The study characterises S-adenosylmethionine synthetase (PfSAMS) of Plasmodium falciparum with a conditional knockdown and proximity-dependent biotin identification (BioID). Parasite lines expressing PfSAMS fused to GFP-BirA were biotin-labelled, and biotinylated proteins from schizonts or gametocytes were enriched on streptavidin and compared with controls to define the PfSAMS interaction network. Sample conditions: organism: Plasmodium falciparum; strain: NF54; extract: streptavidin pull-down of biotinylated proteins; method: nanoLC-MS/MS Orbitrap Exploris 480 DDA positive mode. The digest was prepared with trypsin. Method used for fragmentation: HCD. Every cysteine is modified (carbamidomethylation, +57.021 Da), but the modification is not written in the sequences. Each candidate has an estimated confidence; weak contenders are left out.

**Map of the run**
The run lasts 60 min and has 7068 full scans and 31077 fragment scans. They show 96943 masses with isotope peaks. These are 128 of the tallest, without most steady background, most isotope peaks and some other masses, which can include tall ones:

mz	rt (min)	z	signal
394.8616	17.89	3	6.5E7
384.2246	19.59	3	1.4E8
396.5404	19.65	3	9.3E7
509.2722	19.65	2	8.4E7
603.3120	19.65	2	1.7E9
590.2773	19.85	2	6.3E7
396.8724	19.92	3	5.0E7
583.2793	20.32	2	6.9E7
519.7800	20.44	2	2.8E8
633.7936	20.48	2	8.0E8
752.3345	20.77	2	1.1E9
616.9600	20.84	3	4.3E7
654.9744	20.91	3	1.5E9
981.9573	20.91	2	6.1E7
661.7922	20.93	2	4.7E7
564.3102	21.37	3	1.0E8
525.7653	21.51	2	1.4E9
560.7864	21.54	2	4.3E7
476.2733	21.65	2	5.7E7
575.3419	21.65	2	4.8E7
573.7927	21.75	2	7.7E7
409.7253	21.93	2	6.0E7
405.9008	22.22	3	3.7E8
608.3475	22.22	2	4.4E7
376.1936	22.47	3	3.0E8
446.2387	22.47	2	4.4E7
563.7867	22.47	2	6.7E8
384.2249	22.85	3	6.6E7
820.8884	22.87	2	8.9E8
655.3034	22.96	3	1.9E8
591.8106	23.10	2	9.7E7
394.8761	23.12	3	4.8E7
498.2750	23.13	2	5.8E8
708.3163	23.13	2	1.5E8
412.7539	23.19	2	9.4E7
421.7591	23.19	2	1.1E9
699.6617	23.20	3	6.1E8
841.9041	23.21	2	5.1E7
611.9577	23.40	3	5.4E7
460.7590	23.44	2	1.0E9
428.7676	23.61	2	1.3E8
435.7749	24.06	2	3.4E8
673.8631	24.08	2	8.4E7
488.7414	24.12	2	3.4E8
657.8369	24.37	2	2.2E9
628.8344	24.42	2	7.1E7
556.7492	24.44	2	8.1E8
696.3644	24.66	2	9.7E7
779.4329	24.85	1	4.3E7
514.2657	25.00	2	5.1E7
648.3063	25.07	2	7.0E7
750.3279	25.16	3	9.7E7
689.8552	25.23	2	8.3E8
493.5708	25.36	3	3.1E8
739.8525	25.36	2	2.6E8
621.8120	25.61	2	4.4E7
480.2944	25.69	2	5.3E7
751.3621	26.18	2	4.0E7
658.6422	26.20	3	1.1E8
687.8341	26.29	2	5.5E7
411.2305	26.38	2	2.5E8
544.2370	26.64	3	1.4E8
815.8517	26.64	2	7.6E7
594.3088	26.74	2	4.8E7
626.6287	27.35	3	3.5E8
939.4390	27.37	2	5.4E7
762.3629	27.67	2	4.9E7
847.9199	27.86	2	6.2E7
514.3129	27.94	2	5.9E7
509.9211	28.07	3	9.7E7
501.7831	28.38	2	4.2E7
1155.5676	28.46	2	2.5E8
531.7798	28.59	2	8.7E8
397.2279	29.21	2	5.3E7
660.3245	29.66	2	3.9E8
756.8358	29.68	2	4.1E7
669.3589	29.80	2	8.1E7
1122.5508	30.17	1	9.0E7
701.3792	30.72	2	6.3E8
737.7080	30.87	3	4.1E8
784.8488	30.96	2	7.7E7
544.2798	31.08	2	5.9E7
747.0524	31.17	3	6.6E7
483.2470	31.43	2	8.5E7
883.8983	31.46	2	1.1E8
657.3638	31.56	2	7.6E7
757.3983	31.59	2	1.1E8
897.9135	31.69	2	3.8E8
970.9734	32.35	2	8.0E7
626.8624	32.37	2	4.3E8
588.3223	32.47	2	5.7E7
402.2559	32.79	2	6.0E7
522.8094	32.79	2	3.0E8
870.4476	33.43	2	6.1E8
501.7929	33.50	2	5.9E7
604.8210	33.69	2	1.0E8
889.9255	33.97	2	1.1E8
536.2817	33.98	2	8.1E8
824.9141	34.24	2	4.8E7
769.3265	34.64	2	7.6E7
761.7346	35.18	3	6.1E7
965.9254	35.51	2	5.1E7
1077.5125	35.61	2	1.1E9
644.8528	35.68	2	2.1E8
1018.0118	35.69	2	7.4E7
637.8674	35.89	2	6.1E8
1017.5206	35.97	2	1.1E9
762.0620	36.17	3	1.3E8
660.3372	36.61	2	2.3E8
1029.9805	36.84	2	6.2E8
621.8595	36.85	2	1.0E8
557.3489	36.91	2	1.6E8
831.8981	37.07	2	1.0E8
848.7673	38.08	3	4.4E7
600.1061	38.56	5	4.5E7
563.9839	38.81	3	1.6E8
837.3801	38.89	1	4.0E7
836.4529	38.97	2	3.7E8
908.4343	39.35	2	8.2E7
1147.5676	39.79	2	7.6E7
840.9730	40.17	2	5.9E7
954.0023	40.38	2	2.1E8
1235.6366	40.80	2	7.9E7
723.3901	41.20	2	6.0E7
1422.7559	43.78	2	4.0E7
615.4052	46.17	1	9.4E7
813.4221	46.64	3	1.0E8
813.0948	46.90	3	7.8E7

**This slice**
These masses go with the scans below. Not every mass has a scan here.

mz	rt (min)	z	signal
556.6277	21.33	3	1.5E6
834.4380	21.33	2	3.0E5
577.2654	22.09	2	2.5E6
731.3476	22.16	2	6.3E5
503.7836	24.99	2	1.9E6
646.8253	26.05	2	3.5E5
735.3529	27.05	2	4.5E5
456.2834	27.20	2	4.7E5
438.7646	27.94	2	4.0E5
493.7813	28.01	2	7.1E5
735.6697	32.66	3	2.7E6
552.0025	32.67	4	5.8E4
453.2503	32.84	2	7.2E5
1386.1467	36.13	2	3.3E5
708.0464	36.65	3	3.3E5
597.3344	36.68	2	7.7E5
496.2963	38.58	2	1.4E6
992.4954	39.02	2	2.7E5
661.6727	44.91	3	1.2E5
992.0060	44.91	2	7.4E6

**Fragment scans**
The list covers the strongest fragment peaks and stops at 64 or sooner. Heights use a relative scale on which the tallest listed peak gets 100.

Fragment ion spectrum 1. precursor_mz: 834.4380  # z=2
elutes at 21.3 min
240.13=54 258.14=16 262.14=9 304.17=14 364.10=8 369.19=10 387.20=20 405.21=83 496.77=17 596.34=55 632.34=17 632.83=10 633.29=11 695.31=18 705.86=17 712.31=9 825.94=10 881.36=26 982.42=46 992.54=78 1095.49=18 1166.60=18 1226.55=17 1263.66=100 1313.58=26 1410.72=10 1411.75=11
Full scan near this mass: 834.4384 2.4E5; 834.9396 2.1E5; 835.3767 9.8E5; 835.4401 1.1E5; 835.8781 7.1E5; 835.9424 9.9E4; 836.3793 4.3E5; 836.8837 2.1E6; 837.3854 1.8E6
Possible peptides:
#1 EKFPSSPPTTPPSPAK | fairly confident
Marked peaks:
240.13=54 [b2-18] 258.14=16 [b2] 262.14=9 [?] 304.17=14 [?] 364.10=8 [?] 369.19=10 [?] 387.20=20 [b3-18] 405.21=83 [b3] 496.77=17 [y10^2] 596.34=55 [y6] 632.34=17 [y13^2] 632.83=10 [?] 633.29=11 [?] 695.31=18 [?] 705.86=17 [y14^2] 712.31=9 [?] 825.94=10 [?] 881.36=26 [?] 982.42=46 [?] 992.54=78 [y10] 1095.49=18 [?] 1166.60=18 [y12] 1226.55=17 [?] 1263.66=100 [y13] 1313.58=26 [?] 1410.72=10 [y14] 1411.75=11 [?]

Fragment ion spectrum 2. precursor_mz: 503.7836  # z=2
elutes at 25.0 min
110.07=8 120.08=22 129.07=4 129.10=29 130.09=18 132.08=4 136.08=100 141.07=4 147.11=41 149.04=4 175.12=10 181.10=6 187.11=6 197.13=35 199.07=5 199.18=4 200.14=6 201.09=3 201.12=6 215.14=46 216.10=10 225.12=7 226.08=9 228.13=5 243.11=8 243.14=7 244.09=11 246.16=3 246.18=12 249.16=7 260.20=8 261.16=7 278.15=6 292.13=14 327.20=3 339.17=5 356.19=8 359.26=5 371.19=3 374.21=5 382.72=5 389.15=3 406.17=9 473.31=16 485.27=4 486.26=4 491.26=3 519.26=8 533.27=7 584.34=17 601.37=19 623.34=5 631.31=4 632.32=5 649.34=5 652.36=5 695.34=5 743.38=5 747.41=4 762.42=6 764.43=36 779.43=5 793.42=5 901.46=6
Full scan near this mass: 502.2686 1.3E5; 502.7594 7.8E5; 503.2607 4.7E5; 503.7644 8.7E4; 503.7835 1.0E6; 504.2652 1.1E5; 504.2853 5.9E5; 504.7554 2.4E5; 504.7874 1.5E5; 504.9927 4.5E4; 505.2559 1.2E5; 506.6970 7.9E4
Possible peptides:
#1 ELYQNLVK | confident
Marked peaks:
110.07=8 [?] 120.08=22 [?] 129.07=4 [?] 129.10=29 [y1-18] 130.09=18 [y1-17] 132.08=4 [?] 136.08=100 [Imm-Y] 141.07=4 [?] 147.11=41 [y1] 149.04=4 [?] 175.12=10 [?] 181.10=6 [?] 187.11=6 [?] 197.13=35 [?] 199.07=5 [?] 199.18=4 [?] 200.14=6 [NL-28 internal] 201.09=3 [?] 201.12=6 [?] 215.14=46 [a2] 216.10=10 [?] 225.12=7 [b2-18] 226.08=9 [?] 228.13=5 [NL internal] 243.11=8 [QN internal] 243.14=7 [b2] 244.09=11 [?] 246.16=3 [?] 246.18=12 [y2] 249.16=7 [?] 260.20=8 [?] 261.16=7 [?] 278.15=6 [?] 292.13=14 [YQ internal] 327.20=3 [NLV internal] 339.17=5 [?] 356.19=8 [QNL internal] 359.26=5 [y3] 371.19=3 [?] 374.21=5 [y6-17^2] 382.72=5 [y6^2] 389.15=3 [?] 406.17=9 [?] 473.31=16 [y4] 485.27=4 [?] 486.26=4 [?] 491.26=3 [?] 519.26=8 [LYQN internal] 533.27=7 [?] 584.34=17 [y5-17] 601.37=19 [y5] 623.34=5 [?] 631.31=4 [?] 632.32=5 [?] 649.34=5 [?] 652.36=5 [?] 695.34=5 [?] 743.38=5 [b6-18] 747.41=4 [y6-17] 762.42=6 [?] 764.43=36 [y6] 779.43=5 [?] 793.42=5 [?] 901.46=6 [?]

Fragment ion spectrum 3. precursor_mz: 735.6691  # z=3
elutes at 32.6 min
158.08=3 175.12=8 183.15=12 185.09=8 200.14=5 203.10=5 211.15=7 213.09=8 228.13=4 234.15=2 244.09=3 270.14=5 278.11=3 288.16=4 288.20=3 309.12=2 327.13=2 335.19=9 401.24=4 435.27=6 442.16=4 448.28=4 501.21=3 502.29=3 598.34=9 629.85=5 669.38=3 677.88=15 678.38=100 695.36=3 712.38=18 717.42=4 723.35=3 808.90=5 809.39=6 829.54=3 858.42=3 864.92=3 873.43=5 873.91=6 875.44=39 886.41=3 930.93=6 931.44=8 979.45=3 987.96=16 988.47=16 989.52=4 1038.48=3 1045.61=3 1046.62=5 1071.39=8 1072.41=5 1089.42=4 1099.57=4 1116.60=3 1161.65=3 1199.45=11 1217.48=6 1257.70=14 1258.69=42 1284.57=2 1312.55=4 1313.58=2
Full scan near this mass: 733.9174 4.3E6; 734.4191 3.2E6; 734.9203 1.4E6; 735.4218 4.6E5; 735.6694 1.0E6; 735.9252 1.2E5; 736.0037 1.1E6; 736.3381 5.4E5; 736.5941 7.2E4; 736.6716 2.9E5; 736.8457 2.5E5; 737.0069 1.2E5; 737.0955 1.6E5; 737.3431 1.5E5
Possible peptides:
#1 ETNDENRDDQIYNYFLR | confident
Marked peaks:
158.08=3 [?] 175.12=8 [y1] 183.15=12 [?] 185.09=8 [?] 200.14=5 [?] 203.10=5 [a2] 211.15=7 [?] 213.09=8 [b2-18] 228.13=4 [?] 234.15=2 [?] 244.09=3 [?] 270.14=5 [?] 278.11=3 [?] 288.16=4 [?] 288.20=3 [y2] 309.12=2 [?] 327.13=2 [b3-18] 335.19=9 [?] 401.24=4 [?] 435.27=6 [y3] 442.16=4 [b4-18] 448.28=4 [?] 501.21=3 [NRDD internal] 502.29=3 [?] 598.34=9 [y4] 629.85=5 [?] 669.38=3 [?] 677.88=15 [?] 678.38=100 [?] 695.36=3 [y5-17] 712.38=18 [y5] 717.42=4 [?] 723.35=3 [?] 808.90=5 [y12^2] 809.39=6 [?] 829.54=3 [?] 858.42=3 [y6-17] 864.92=3 [y13-17^2] 873.43=5 [y13^2] 873.91=6 [?] 875.44=39 [y6] 886.41=3 [?] 930.93=6 [y14^2] 931.44=8 [y14^2+i] 979.45=3 [y15-17^2] 987.96=16 [y15^2] 988.47=16 [?] 989.52=4 [?] 1038.48=3 [y16^2] 1045.61=3 [?] 1046.62=5 [?] 1071.39=8 [b9-18] 1072.41=5 [?] 1089.42=4 [b9] 1099.57=4 [y8-17] 1116.60=3 [y8] 1161.65=3 [?] 1199.45=11 [b10-18] 1217.48=6 [b10] 1257.70=14 [?] 1258.69=42 [?] 1284.57=2 [?] 1312.55=4 [b11-18] 1313.58=2 [?]

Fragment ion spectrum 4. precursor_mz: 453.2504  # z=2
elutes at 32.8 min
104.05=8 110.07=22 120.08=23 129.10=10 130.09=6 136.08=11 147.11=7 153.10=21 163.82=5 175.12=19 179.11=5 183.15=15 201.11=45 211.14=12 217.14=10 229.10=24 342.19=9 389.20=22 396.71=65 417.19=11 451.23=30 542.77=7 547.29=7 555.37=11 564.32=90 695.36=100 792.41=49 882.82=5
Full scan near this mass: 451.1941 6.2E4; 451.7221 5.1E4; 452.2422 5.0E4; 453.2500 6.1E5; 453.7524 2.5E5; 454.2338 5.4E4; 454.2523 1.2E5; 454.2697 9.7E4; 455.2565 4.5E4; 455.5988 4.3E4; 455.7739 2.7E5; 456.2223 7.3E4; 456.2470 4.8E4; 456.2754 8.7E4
Possible peptides:
#1 LPMLFER | confident
Marked peaks:
104.05=8 [Imm-M] 110.07=22 [?] 120.08=23 [Imm-F] 129.10=10 [?] 130.09=6 [?] 136.08=11 [?] 147.11=7 [?] 153.10=21 [?] 163.82=5 [?] 175.12=19 [y1] 179.11=5 [?] 183.15=15 [a2] 201.11=45 [PM-28 internal] 211.14=12 [b2] 217.14=10 [?] 229.10=24 [PM internal] 342.19=9 [b3] 389.20=22 [?] 396.71=65 [y6^2] 417.19=11 [?] 451.23=30 [y3] 542.77=7 [?] 547.29=7 [y4-17] 555.37=11 [?] 564.32=90 [y4] 695.36=100 [y5] 792.41=49 [y6] 882.82=5 [?]

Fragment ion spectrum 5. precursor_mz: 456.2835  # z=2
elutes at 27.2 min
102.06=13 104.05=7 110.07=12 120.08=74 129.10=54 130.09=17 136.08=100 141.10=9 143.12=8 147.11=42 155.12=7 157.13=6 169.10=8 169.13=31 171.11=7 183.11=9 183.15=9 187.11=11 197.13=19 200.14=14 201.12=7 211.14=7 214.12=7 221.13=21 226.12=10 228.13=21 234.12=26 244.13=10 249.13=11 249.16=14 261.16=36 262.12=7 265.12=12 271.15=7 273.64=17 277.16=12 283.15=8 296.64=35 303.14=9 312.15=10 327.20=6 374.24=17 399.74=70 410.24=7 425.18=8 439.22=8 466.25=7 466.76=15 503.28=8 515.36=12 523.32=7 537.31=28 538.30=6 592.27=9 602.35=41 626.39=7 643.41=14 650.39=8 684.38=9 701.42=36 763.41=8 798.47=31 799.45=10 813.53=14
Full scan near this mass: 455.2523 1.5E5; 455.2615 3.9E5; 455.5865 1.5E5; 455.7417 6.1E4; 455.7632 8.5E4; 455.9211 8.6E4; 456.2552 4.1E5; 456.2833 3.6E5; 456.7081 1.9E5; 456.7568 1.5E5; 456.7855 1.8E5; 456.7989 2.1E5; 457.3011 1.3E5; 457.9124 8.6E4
Possible peptides:
#1 LPVVNLEK | confident
Marked peaks:
102.06=13 [Imm-E] 104.05=7 [?] 110.07=12 [?] 120.08=74 [?] 129.10=54 [y1-18] 130.09=17 [y1-17] 136.08=100 [?] 141.10=9 [?] 143.12=8 [?] 147.11=42 [y1] 155.12=7 [?] 157.13=6 [?] 169.10=8 [?] 169.13=31 [?] 171.11=7 [?] 183.11=9 [?] 183.15=9 [a2] 187.11=11 [?] 197.13=19 [?] 200.14=14 [?] 201.12=7 [?] 211.14=7 [b2] 214.12=7 [?] 221.13=21 [?] 226.12=10 [?] 228.13=21 [?] 234.12=26 [?] 244.13=10 [?] 249.13=11 [?] 249.16=14 [?] 261.16=36 [?] 262.12=7 [?] 265.12=12 [?] 271.15=7 [?] 273.64=17 [?] 277.16=12 [?] 283.15=8 [?] 296.64=35 [?] 303.14=9 [?] 312.15=10 [?] 327.20=6 [VNL internal] 374.24=17 [?] 399.74=70 [y7^2] 410.24=7 [PVVN internal] 425.18=8 [?] 439.22=8 [?] 466.25=7 [?] 466.76=15 [?] 503.28=8 [y4] 515.36=12 [?] 523.32=7 [b5] 537.31=28 [?] 538.30=6 [?] 592.27=9 [?] 602.35=41 [y5] 626.39=7 [?] 643.41=14 [?] 650.39=8 [?] 684.38=9 [?] 701.42=36 [y6] 763.41=8 [?] 798.47=31 [y7] 799.45=10 [?] 813.53=14 [?]

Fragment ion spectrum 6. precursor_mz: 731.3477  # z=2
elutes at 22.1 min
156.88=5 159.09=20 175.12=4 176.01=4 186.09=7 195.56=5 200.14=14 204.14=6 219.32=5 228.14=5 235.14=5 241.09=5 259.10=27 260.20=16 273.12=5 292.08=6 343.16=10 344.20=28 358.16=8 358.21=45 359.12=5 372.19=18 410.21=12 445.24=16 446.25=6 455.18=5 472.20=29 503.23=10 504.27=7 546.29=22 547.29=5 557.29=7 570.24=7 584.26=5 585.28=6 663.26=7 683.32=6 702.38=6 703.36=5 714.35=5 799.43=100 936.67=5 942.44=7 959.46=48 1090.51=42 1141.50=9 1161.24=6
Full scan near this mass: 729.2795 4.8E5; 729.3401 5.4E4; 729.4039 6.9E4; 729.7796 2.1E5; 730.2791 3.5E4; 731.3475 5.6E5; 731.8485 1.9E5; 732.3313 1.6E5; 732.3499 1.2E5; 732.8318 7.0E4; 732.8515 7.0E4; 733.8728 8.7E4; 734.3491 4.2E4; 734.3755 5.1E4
Possible peptides:
#1 GSNIMCPGVTSPGGK | confident
Marked peaks:
156.88=5 [?] 159.09=20 [?] 175.12=4 [?] 176.01=4 [?] 186.09=7 [?] 195.56=5 [?] 200.14=14 [NI-28 internal] 204.14=6 [y2] 219.32=5 [?] 228.14=5 [NI internal] 235.14=5 [?] 241.09=5 [b3-18] 259.10=27 [b3] 260.20=16 [?] 273.12=5 [?] 292.08=6 [MC internal] 343.16=10 [TSPG internal] 344.20=28 [a4] 358.16=8 [?] 358.21=45 [y4] 359.12=5 [?] 372.19=18 [b4] 410.21=12 [?] 445.24=16 [y5] 446.25=6 [?] 455.18=5 [?] 472.20=29 [?] 503.23=10 [b5] 504.27=7 [?] 546.29=22 [y6] 547.29=5 [?] 557.29=7 [?] 570.24=7 [?] 584.26=5 [?] 585.28=6 [?] 663.26=7 [b6] 683.32=6 [?] 702.38=6 [y8] 703.36=5 [?] 714.35=5 [?] 799.43=100 [y9] 936.67=5 [?] 942.44=7 [y10-17] 959.46=48 [y10] 1090.51=42 [y11] 1141.50=9 [?] 1161.24=6 [?]

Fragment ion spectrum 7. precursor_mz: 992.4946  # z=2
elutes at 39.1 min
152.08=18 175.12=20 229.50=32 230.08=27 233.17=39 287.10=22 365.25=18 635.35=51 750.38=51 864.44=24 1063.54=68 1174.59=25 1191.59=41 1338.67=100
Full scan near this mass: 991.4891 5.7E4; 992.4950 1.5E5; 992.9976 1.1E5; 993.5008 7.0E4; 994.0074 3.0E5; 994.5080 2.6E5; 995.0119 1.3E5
Possible peptides:
#1 FINDGVFQAELN[Deamidated]EFLAR | fairly confident
Marked peaks:
152.08=18 [?] 175.12=20 [y1] 229.50=32 [?] 230.08=27 [ND internal] 233.17=39 [a2] 287.10=22 [NDG internal] 365.25=18 [?] 635.35=51 [y5] 750.38=51 [y6] 864.44=24 [?] 1063.54=68 [y9] 1174.59=25 [y10-17] 1191.59=41 [y10] 1338.67=100 [y11]

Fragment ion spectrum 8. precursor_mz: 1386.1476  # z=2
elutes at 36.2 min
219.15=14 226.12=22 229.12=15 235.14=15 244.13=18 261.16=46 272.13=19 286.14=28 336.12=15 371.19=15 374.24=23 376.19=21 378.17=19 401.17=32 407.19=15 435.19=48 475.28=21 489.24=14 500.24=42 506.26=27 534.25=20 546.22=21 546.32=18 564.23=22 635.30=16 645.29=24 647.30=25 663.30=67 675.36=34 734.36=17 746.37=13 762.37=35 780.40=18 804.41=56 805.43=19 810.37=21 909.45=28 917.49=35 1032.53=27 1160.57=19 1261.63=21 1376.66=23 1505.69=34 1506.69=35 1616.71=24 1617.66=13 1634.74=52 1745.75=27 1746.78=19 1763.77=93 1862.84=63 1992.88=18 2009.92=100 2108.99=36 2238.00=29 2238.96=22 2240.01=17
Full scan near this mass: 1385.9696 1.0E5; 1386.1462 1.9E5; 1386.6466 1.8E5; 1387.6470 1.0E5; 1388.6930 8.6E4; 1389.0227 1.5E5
Possible peptides:
#1 VYDGVEVFVEEEDTQDIEEATINK | confident
Marked peaks:
219.15=14 [?] 226.12=22 [?] 229.12=15 [VE internal] 235.14=15 [a2] 244.13=18 [y2-17] 261.16=46 [y2] 272.13=19 [DGV internal] 286.14=28 [GVE internal] 336.12=15 [YDG internal] 371.19=15 [?] 374.24=23 [y3] 376.19=21 [EVF internal] 378.17=19 [b3] 401.17=32 [?] 407.19=15 [a4] 435.19=48 [b4] 475.28=21 [y4] 489.24=14 [?] 500.24=42 [?] 506.26=27 [a5] 534.25=20 [b5] 546.22=21 [?] 546.32=18 [y5] 564.23=22 [?] 635.30=16 [?] 645.29=24 [b6-18] 647.30=25 [?] 663.30=67 [b6] 675.36=34 [y6] 734.36=17 [?] 746.37=13 [?] 762.37=35 [b7] 780.40=18 [?] 804.41=56 [y7] 805.43=19 [?] 810.37=21 [?] 909.45=28 [b8] 917.49=35 [y8] 1032.53=27 [y9] 1160.57=19 [y10] 1261.63=21 [y11] 1376.66=23 [y12] 1505.69=34 [y13] 1506.69=35 [y13+i] 1616.71=24 [y14-18] 1617.66=13 [?] 1634.74=52 [y14] 1745.75=27 [y15-18] 1746.78=19 [y15-17] 1763.77=93 [y15] 1862.84=63 [y16] 1992.88=18 [y17-17] 2009.92=100 [y17] 2108.99=36 [y18] 2238.00=29 [y19] 2238.96=22 [?] 2240.01=17 [?]

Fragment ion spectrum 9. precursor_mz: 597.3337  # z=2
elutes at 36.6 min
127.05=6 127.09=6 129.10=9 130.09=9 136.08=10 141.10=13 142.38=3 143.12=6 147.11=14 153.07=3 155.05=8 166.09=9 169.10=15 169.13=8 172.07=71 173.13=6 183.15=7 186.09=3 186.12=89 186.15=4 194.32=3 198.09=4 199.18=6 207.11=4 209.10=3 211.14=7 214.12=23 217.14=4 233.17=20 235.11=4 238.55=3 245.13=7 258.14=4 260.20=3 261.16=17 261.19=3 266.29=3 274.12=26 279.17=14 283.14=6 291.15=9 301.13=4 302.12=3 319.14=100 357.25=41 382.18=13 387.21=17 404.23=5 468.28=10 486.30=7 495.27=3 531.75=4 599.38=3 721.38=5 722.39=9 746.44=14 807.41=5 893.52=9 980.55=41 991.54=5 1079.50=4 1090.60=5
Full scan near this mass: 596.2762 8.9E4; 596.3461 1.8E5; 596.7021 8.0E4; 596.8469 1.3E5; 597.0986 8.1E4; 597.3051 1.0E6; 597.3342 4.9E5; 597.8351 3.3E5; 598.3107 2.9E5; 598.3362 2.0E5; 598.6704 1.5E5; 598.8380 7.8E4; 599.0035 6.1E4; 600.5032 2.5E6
Possible peptides:
#1 NVSFFIEPIK | confident
Marked peaks:
127.05=6 [?] 127.09=6 [?] 129.10=9 [y1-18] 130.09=9 [y1-17] 136.08=10 [?] 141.10=13 [?] 142.38=3 [?] 143.12=6 [?] 147.11=14 [y1] 153.07=3 [?] 155.05=8 [?] 166.09=9 [?] 169.10=15 [?] 169.13=8 [?] 172.07=71 [?] 173.13=6 [?] 183.15=7 [?] 186.09=3 [?] 186.12=89 [a2] 186.15=4 [?] 194.32=3 [?] 198.09=4 [?] 199.18=6 [?] 207.11=4 [?] 209.10=3 [?] 211.14=7 [?] 214.12=23 [b2] 217.14=4 [?] 233.17=20 [?] 235.11=4 [?] 238.55=3 [?] 245.13=7 [?] 258.14=4 [?] 260.20=3 [y2] 261.16=17 [?] 261.19=3 [?] 266.29=3 [?] 274.12=26 [?] 279.17=14 [?] 283.14=6 [b3-18] 291.15=9 [?] 301.13=4 [?] 302.12=3 [?] 319.14=100 [?] 357.25=41 [y3] 382.18=13 [SFF internal] 387.21=17 [?] 404.23=5 [?] 468.28=10 [y4-18] 486.30=7 [y4] 495.27=3 [?] 531.75=4 [?] 599.38=3 [y5] 721.38=5 [?] 722.39=9 [?] 746.44=14 [y6] 807.41=5 [?] 893.52=9 [y7] 980.55=41 [y8] 991.54=5 [?] 1079.50=4 [?] 1090.60=5 [?]

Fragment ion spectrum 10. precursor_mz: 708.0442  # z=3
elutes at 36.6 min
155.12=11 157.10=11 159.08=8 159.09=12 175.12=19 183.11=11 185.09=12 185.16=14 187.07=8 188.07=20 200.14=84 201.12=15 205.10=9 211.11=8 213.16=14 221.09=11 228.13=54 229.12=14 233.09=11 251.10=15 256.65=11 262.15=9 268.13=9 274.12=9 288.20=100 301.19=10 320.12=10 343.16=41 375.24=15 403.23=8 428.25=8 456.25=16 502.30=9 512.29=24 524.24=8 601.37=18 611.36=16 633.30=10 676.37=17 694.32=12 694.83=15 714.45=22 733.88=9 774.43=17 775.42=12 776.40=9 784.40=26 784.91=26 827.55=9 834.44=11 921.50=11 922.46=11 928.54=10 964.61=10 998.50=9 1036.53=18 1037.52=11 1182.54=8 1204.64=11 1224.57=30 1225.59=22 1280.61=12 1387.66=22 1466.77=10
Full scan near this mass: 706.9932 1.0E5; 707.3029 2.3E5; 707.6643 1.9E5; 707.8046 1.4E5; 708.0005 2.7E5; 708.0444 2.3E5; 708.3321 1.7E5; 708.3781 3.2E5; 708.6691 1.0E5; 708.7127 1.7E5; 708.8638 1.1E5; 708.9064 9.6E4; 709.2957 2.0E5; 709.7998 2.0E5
Possible peptides:
#1 NLDLVTN[Deamidated]GTDNHLIVVDLR | fairly confident
Marked peaks:
155.12=11 [?] 157.10=11 [?] 159.08=8 [GT internal] 159.09=12 [?] 175.12=19 [y1] 183.11=11 [VT-18 internal] 185.09=12 [?] 185.16=14 [LV-28 internal] 187.07=8 [?] 188.07=20 [?] 200.14=84 [a2] 201.12=15 [VT internal] 205.10=9 [?] 211.11=8 [b2-17] 213.16=14 [LV internal] 221.09=11 [?] 228.13=54 [b2] 229.12=14 [LD internal] 233.09=11 [?] 251.10=15 [?] 256.65=11 [?] 262.15=9 [?] 268.13=9 [?] 274.12=9 [?] 288.20=100 [y2] 301.19=10 [y5^2] 320.12=10 [?] 343.16=41 [b3] 375.24=15 [?] 403.23=8 [y3] 428.25=8 [?] 456.25=16 [b4] 502.30=9 [y4] 512.29=24 [?] 524.24=8 [?] 601.37=18 [y5] 611.36=16 [?] 633.30=10 [?] 676.37=17 [y12^2] 694.32=12 [?] 694.83=15 [?] 714.45=22 [y6] 733.88=9 [y13^2] 774.43=17 [?] 775.42=12 [?] 776.40=9 [?] 784.40=26 [y14^2] 784.91=26 [?] 827.55=9 [y7] 834.44=11 [?] 921.50=11 [?] 922.46=11 [?] 928.54=10 [?] 964.61=10 [y8] 998.50=9 [?] 1036.53=18 [?] 1037.52=11 [?] 1182.54=8 [?] 1204.64=11 [?] 1224.57=30 [?] 1225.59=22 [?] 1280.61=12 [?] 1387.66=22 [?] 1466.77=10 [y13]

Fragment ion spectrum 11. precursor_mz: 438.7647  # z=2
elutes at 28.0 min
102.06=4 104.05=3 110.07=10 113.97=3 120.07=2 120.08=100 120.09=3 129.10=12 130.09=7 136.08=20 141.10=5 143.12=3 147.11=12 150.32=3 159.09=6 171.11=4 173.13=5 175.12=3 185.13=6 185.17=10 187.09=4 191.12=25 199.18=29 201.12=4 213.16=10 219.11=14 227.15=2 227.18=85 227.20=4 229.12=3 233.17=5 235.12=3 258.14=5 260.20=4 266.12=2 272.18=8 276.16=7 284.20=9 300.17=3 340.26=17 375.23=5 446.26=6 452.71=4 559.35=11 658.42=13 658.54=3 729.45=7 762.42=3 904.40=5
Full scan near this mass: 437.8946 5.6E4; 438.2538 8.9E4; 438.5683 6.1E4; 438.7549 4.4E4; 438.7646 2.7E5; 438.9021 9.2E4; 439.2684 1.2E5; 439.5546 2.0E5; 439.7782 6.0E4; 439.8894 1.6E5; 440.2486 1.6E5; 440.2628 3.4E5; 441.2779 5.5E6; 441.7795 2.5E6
Possible peptides:
#1 FAVLAVEK | confident
Marked peaks:
102.06=4 [Imm-E] 104.05=3 [?] 110.07=10 [?] 113.97=3 [?] 120.07=2 [?] 120.08=100 [Imm-F] 120.09=3 [?] 129.10=12 [y1-18] 130.09=7 [y1-17] 136.08=20 [?] 141.10=5 [?] 143.12=3 [AV-28 internal] 147.11=12 [y1] 150.32=3 [?] 159.09=6 [?] 171.11=4 [AV internal] 173.13=5 [?] 175.12=3 [?] 185.13=6 [LA internal] 185.17=10 [VL-28 internal] 187.09=4 [?] 191.12=25 [a2] 199.18=29 [?] 201.12=4 [VE-28 internal] 213.16=10 [VL internal] 219.11=14 [b2] 227.15=2 [?] 227.18=85 [?] 227.20=4 [?] 229.12=3 [VE internal] 233.17=5 [?] 235.12=3 [?] 258.14=5 [y2-18] 260.20=4 [?] 266.12=2 [?] 272.18=8 [?] 276.16=7 [y2] 284.20=9 [AVL internal] 300.17=3 [b3-18] 340.26=17 [?] 375.23=5 [y3] 446.26=6 [y4] 452.71=4 [?] 559.35=11 [y5] 658.42=13 [y6] 658.54=3 [?] 729.45=7 [y7] 762.42=3 [?] 904.40=5 [?]

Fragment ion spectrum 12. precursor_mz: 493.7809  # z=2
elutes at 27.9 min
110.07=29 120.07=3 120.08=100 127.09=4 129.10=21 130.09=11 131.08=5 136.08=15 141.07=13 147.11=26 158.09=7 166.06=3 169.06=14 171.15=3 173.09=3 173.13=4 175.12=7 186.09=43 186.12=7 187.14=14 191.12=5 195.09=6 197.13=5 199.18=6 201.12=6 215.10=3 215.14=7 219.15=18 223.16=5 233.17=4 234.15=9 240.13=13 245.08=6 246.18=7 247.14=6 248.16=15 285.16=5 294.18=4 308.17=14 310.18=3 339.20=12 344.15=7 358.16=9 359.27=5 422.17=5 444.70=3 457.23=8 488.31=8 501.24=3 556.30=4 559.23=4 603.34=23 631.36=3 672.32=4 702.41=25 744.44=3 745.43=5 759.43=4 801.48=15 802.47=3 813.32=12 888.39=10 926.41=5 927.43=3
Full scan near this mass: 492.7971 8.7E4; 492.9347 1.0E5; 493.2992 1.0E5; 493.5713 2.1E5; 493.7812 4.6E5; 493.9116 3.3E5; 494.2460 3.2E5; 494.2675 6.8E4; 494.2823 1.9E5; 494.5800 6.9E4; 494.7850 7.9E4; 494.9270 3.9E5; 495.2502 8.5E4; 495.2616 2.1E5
Possible peptides:
#1 ANVVDELVK | confident
Marked peaks:
110.07=29 [?] 120.07=3 [?] 120.08=100 [?] 127.09=4 [?] 129.10=21 [y1-18] 130.09=11 [y1-17] 131.08=5 [?] 136.08=15 [?] 141.07=13 [?] 147.11=26 [y1] 158.09=7 [a2] 166.06=3 [?] 169.06=14 [b2-17] 171.15=3 [?] 173.09=3 [?] 173.13=4 [?] 175.12=7 [?] 186.09=43 [b2] 186.12=7 [?] 187.14=14 [?] 191.12=5 [?] 195.09=6 [?] 197.13=5 [?] 199.18=6 [?] 201.12=6 [?] 215.10=3 [?] 215.14=7 [?] 219.15=18 [?] 223.16=5 [?] 233.17=4 [?] 234.15=9 [?] 240.13=13 [?] 245.08=6 [?] 246.18=7 [y2] 247.14=6 [?] 248.16=15 [?] 285.16=5 [b3] 294.18=4 [?] 308.17=14 [?] 310.18=3 [?] 339.20=12 [?] 344.15=7 [VDE internal] 358.16=9 [DEL internal] 359.27=5 [y3] 422.17=5 [?] 444.70=3 [?] 457.23=8 [VDEL internal] 488.31=8 [y4] 501.24=3 [?] 556.30=4 [?] 559.23=4 [?] 603.34=23 [y5] 631.36=3 [?] 672.32=4 [?] 702.41=25 [y6] 744.44=3 [?] 745.43=5 [?] 759.43=4 [?] 801.48=15 [y7] 802.47=3 [?] 813.32=12 [?] 888.39=10 [?] 926.41=5 [?] 927.43=3 [?]

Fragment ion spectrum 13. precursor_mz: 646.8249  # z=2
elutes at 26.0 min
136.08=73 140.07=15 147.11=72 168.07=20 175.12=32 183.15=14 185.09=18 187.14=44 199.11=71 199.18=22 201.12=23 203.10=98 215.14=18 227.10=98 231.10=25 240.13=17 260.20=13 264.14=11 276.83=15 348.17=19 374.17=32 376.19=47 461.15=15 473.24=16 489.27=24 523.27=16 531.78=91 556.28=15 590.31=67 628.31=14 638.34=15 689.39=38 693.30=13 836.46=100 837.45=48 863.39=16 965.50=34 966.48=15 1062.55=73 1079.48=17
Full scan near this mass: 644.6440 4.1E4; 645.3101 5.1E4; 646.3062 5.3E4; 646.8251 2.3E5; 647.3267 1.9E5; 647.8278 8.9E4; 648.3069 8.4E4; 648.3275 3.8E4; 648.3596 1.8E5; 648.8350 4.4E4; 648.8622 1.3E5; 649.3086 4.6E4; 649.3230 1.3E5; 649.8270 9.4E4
Possible peptides:
#1 TEPEFVTINDK | confident
Marked peaks:
136.08=73 [?] 140.07=15 [?] 147.11=72 [y1] 168.07=20 [?] 175.12=32 [?] 183.15=14 [?] 185.09=18 [?] 187.14=44 [TI-28 internal] 199.11=71 [EP-28 internal] 199.18=22 [?] 201.12=23 [VT internal] 203.10=98 [a2] 215.14=18 [TI internal] 227.10=98 [EP internal] 231.10=25 [b2] 240.13=17 [?] 260.20=13 [?] 264.14=11 [?] 276.83=15 [?] 348.17=19 [?] 374.17=32 [PEF internal] 376.19=47 [y3] 461.15=15 [?] 473.24=16 [PEFV internal] 489.27=24 [y4] 523.27=16 [y9-17^2] 531.78=91 [y9^2] 556.28=15 [?] 590.31=67 [y5] 628.31=14 [?] 638.34=15 [?] 689.39=38 [y6] 693.30=13 [?] 836.46=100 [y7] 837.45=48 [?] 863.39=16 [?] 965.50=34 [y8] 966.48=15 [?] 1062.55=73 [y9] 1079.48=17 [?]

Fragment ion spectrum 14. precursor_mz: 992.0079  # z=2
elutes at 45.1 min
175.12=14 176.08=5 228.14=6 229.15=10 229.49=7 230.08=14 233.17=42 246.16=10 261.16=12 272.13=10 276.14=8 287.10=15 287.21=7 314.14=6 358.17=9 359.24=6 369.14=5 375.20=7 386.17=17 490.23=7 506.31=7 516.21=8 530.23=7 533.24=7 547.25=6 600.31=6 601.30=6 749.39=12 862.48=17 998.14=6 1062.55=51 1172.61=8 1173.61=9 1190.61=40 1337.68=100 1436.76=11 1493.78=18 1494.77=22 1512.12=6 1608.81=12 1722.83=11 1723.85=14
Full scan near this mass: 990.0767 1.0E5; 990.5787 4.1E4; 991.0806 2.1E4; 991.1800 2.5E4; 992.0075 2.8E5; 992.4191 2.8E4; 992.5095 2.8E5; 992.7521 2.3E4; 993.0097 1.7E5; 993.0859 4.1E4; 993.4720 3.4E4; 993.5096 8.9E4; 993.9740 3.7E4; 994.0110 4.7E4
Compared with scan 7, this peptide measures about 0.97 Da lighter. The peaks in common include scan 7's y1. Moved by the same mass: that scan's y6 to 749.39, y9 to 1062.55, y10 to 1190.61, y11 to 1337.68.
Possible peptides:
#1 FINDGVFQAELNEFLAR | confident
Marked peaks:
175.12=14 [y1] 176.08=5 [?] 228.14=6 [IN internal] 229.15=10 [?] 229.49=7 [?] 230.08=14 [ND internal] 233.17=42 [a2] 246.16=10 [y2] 261.16=12 [b2] 272.13=10 [DGV internal] 276.14=8 [FQ internal] 287.10=15 [NDG internal] 287.21=7 [?] 314.14=6 [?] 358.17=9 [b3-17] 359.24=6 [y3] 369.14=5 [?] 375.20=7 [b3] 386.17=17 [NDGV internal] 490.23=7 [b4] 506.31=7 [y4] 516.21=8 [?] 530.23=7 [b5-17] 533.24=7 [?] 547.25=6 [b5] 600.31=6 [?] 601.30=6 [?] 749.39=12 [y6] 862.48=17 [y7] 998.14=6 [?] 1062.55=51 [y9] 1172.61=8 [y10-18] 1173.61=9 [y10-17] 1190.61=40 [y10] 1337.68=100 [y11] 1436.76=11 [y12] 1493.78=18 [y13] 1494.77=22 [y13+i] 1512.12=6 [?] 1608.81=12 [y14] 1722.83=11 [y15] 1723.85=14 [y15+i]

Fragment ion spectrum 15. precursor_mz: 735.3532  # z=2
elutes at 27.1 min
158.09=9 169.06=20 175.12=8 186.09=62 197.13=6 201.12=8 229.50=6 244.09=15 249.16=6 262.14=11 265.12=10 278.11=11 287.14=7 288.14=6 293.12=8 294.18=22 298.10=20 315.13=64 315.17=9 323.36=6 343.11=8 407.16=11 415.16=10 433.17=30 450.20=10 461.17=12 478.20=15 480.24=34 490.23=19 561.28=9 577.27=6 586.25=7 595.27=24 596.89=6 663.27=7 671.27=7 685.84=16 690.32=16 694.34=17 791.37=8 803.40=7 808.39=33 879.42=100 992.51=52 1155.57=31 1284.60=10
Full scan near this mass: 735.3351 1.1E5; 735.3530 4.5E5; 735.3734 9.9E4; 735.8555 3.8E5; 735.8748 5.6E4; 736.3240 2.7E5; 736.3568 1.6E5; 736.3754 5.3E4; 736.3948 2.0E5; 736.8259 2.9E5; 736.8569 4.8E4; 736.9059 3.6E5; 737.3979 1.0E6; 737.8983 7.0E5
Possible peptides:
#1 ANEYIANVDGEFK | confident
Marked peaks:
158.09=9 [a2] 169.06=20 [b2-17] 175.12=8 [?] 186.09=62 [b2] 197.13=6 [?] 201.12=8 [?] 229.50=6 [?] 244.09=15 [NE internal] 249.16=6 [?] 262.14=11 [?] 265.12=10 [EY-28 internal] 278.11=11 [?] 287.14=7 [a3] 288.14=6 [?] 293.12=8 [EY internal] 294.18=22 [y2] 298.10=20 [b3-17] 315.13=64 [b3] 315.17=9 [?] 323.36=6 [?] 343.11=8 [?] 407.16=11 [NEY internal] 415.16=10 [?] 433.17=30 [?] 450.20=10 [a4] 461.17=12 [b4-17] 478.20=15 [b4] 480.24=34 [y4] 490.23=19 [?] 561.28=9 [?] 577.27=6 [y5-18] 586.25=7 [?] 595.27=24 [y5] 596.89=6 [?] 663.27=7 [?] 671.27=7 [?] 685.84=16 [?] 690.32=16 [?] 694.34=17 [y6] 791.37=8 [y7-17] 803.40=7 [?] 808.39=33 [y7] 879.42=100 [y8] 992.51=52 [y9] 1155.57=31 [y10] 1284.60=10 [?]

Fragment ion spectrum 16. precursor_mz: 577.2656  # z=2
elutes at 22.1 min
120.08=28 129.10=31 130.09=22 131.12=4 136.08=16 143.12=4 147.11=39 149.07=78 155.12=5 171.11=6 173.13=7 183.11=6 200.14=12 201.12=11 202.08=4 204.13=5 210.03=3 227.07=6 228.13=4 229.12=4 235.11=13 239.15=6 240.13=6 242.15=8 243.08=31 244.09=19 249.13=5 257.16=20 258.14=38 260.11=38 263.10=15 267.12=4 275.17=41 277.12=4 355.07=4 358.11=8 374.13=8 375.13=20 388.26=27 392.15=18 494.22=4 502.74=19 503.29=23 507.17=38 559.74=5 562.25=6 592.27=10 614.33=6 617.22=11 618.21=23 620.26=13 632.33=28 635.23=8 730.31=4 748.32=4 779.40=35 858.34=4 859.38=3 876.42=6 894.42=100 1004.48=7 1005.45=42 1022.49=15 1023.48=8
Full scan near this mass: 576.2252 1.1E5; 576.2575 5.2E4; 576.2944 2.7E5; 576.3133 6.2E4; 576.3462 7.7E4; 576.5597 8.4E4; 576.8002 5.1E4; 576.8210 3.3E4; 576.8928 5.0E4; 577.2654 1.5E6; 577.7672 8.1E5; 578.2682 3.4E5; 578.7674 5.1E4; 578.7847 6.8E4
Possible peptides:
#1 MQDFEDIQK | confident
Marked peaks:
120.08=28 [Imm-F] 129.10=31 [y1-18] 130.09=22 [y1-17] 131.12=4 [?] 136.08=16 [?] 143.12=4 [?] 147.11=39 [y1] 149.07=78 [?] 155.12=5 [?] 171.11=6 [?] 173.13=7 [?] 183.11=6 [?] 200.14=12 [?] 201.12=11 [?] 202.08=4 [?] 204.13=5 [?] 210.03=3 [?] 227.07=6 [?] 228.13=4 [?] 229.12=4 [?] 235.11=13 [DF-28 internal] 239.15=6 [?] 240.13=6 [?] 242.15=8 [IQ internal] 243.08=31 [b2-17] 244.09=19 [QD internal] 249.13=5 [?] 257.16=20 [y2-18] 258.14=38 [y2-17] 260.11=38 [b2] 263.10=15 [DF internal] 267.12=4 [?] 275.17=41 [y2] 277.12=4 [?] 355.07=4 [?] 358.11=8 [b3-17] 374.13=8 [DFE-18 internal] 375.13=20 [b3] 388.26=27 [y3] 392.15=18 [DFE internal] 494.22=4 [?] 502.74=19 [y8-18^2] 503.29=23 [?] 507.17=38 [DFED internal] 559.74=5 [?] 562.25=6 [?] 592.27=10 [?] 614.33=6 [?] 617.22=11 [?] 618.21=23 [?] 620.26=13 [?] 632.33=28 [y5] 635.23=8 [?] 730.31=4 [?] 748.32=4 [?] 779.40=35 [y6] 858.34=4 [?] 859.38=3 [?] 876.42=6 [y7-18] 894.42=100 [y7] 1004.48=7 [?] 1005.45=42 [y8-17] 1022.49=15 [y8] 1023.48=8 [?]

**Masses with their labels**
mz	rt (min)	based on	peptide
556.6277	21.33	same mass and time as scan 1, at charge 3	EKFPSSPPTTPPSPAK
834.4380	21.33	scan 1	EKFPSSPPTTPPSPAK
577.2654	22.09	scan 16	MQDFEDIQK
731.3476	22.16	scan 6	GSNIMCPGVTSPGGK
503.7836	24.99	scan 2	ELYQNLVK
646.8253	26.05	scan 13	TEPEFVTINDK
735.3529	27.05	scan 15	ANEYIANVDGEFK
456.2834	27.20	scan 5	LPVVNLEK
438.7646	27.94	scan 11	FAVLAVEK
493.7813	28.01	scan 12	ANVVDELVK
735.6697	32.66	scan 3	ETNDENRDDQIYNYFLR
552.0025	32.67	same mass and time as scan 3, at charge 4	ETNDENRDDQIYNYFLR
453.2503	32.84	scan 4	LPMLFER
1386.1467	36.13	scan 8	VYDGVEVFVEEEDTQDIEEATINK
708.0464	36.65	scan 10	NLDLVTN[Deamidated]GTDNHLIVVDLR
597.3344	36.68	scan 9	NVSFFIEPIK
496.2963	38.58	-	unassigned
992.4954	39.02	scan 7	FINDGVFQAELN[Deamidated]EFLAR
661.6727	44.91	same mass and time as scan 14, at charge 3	FINDGVFQAELNEFLAR
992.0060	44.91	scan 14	FINDGVFQAELNEFLAR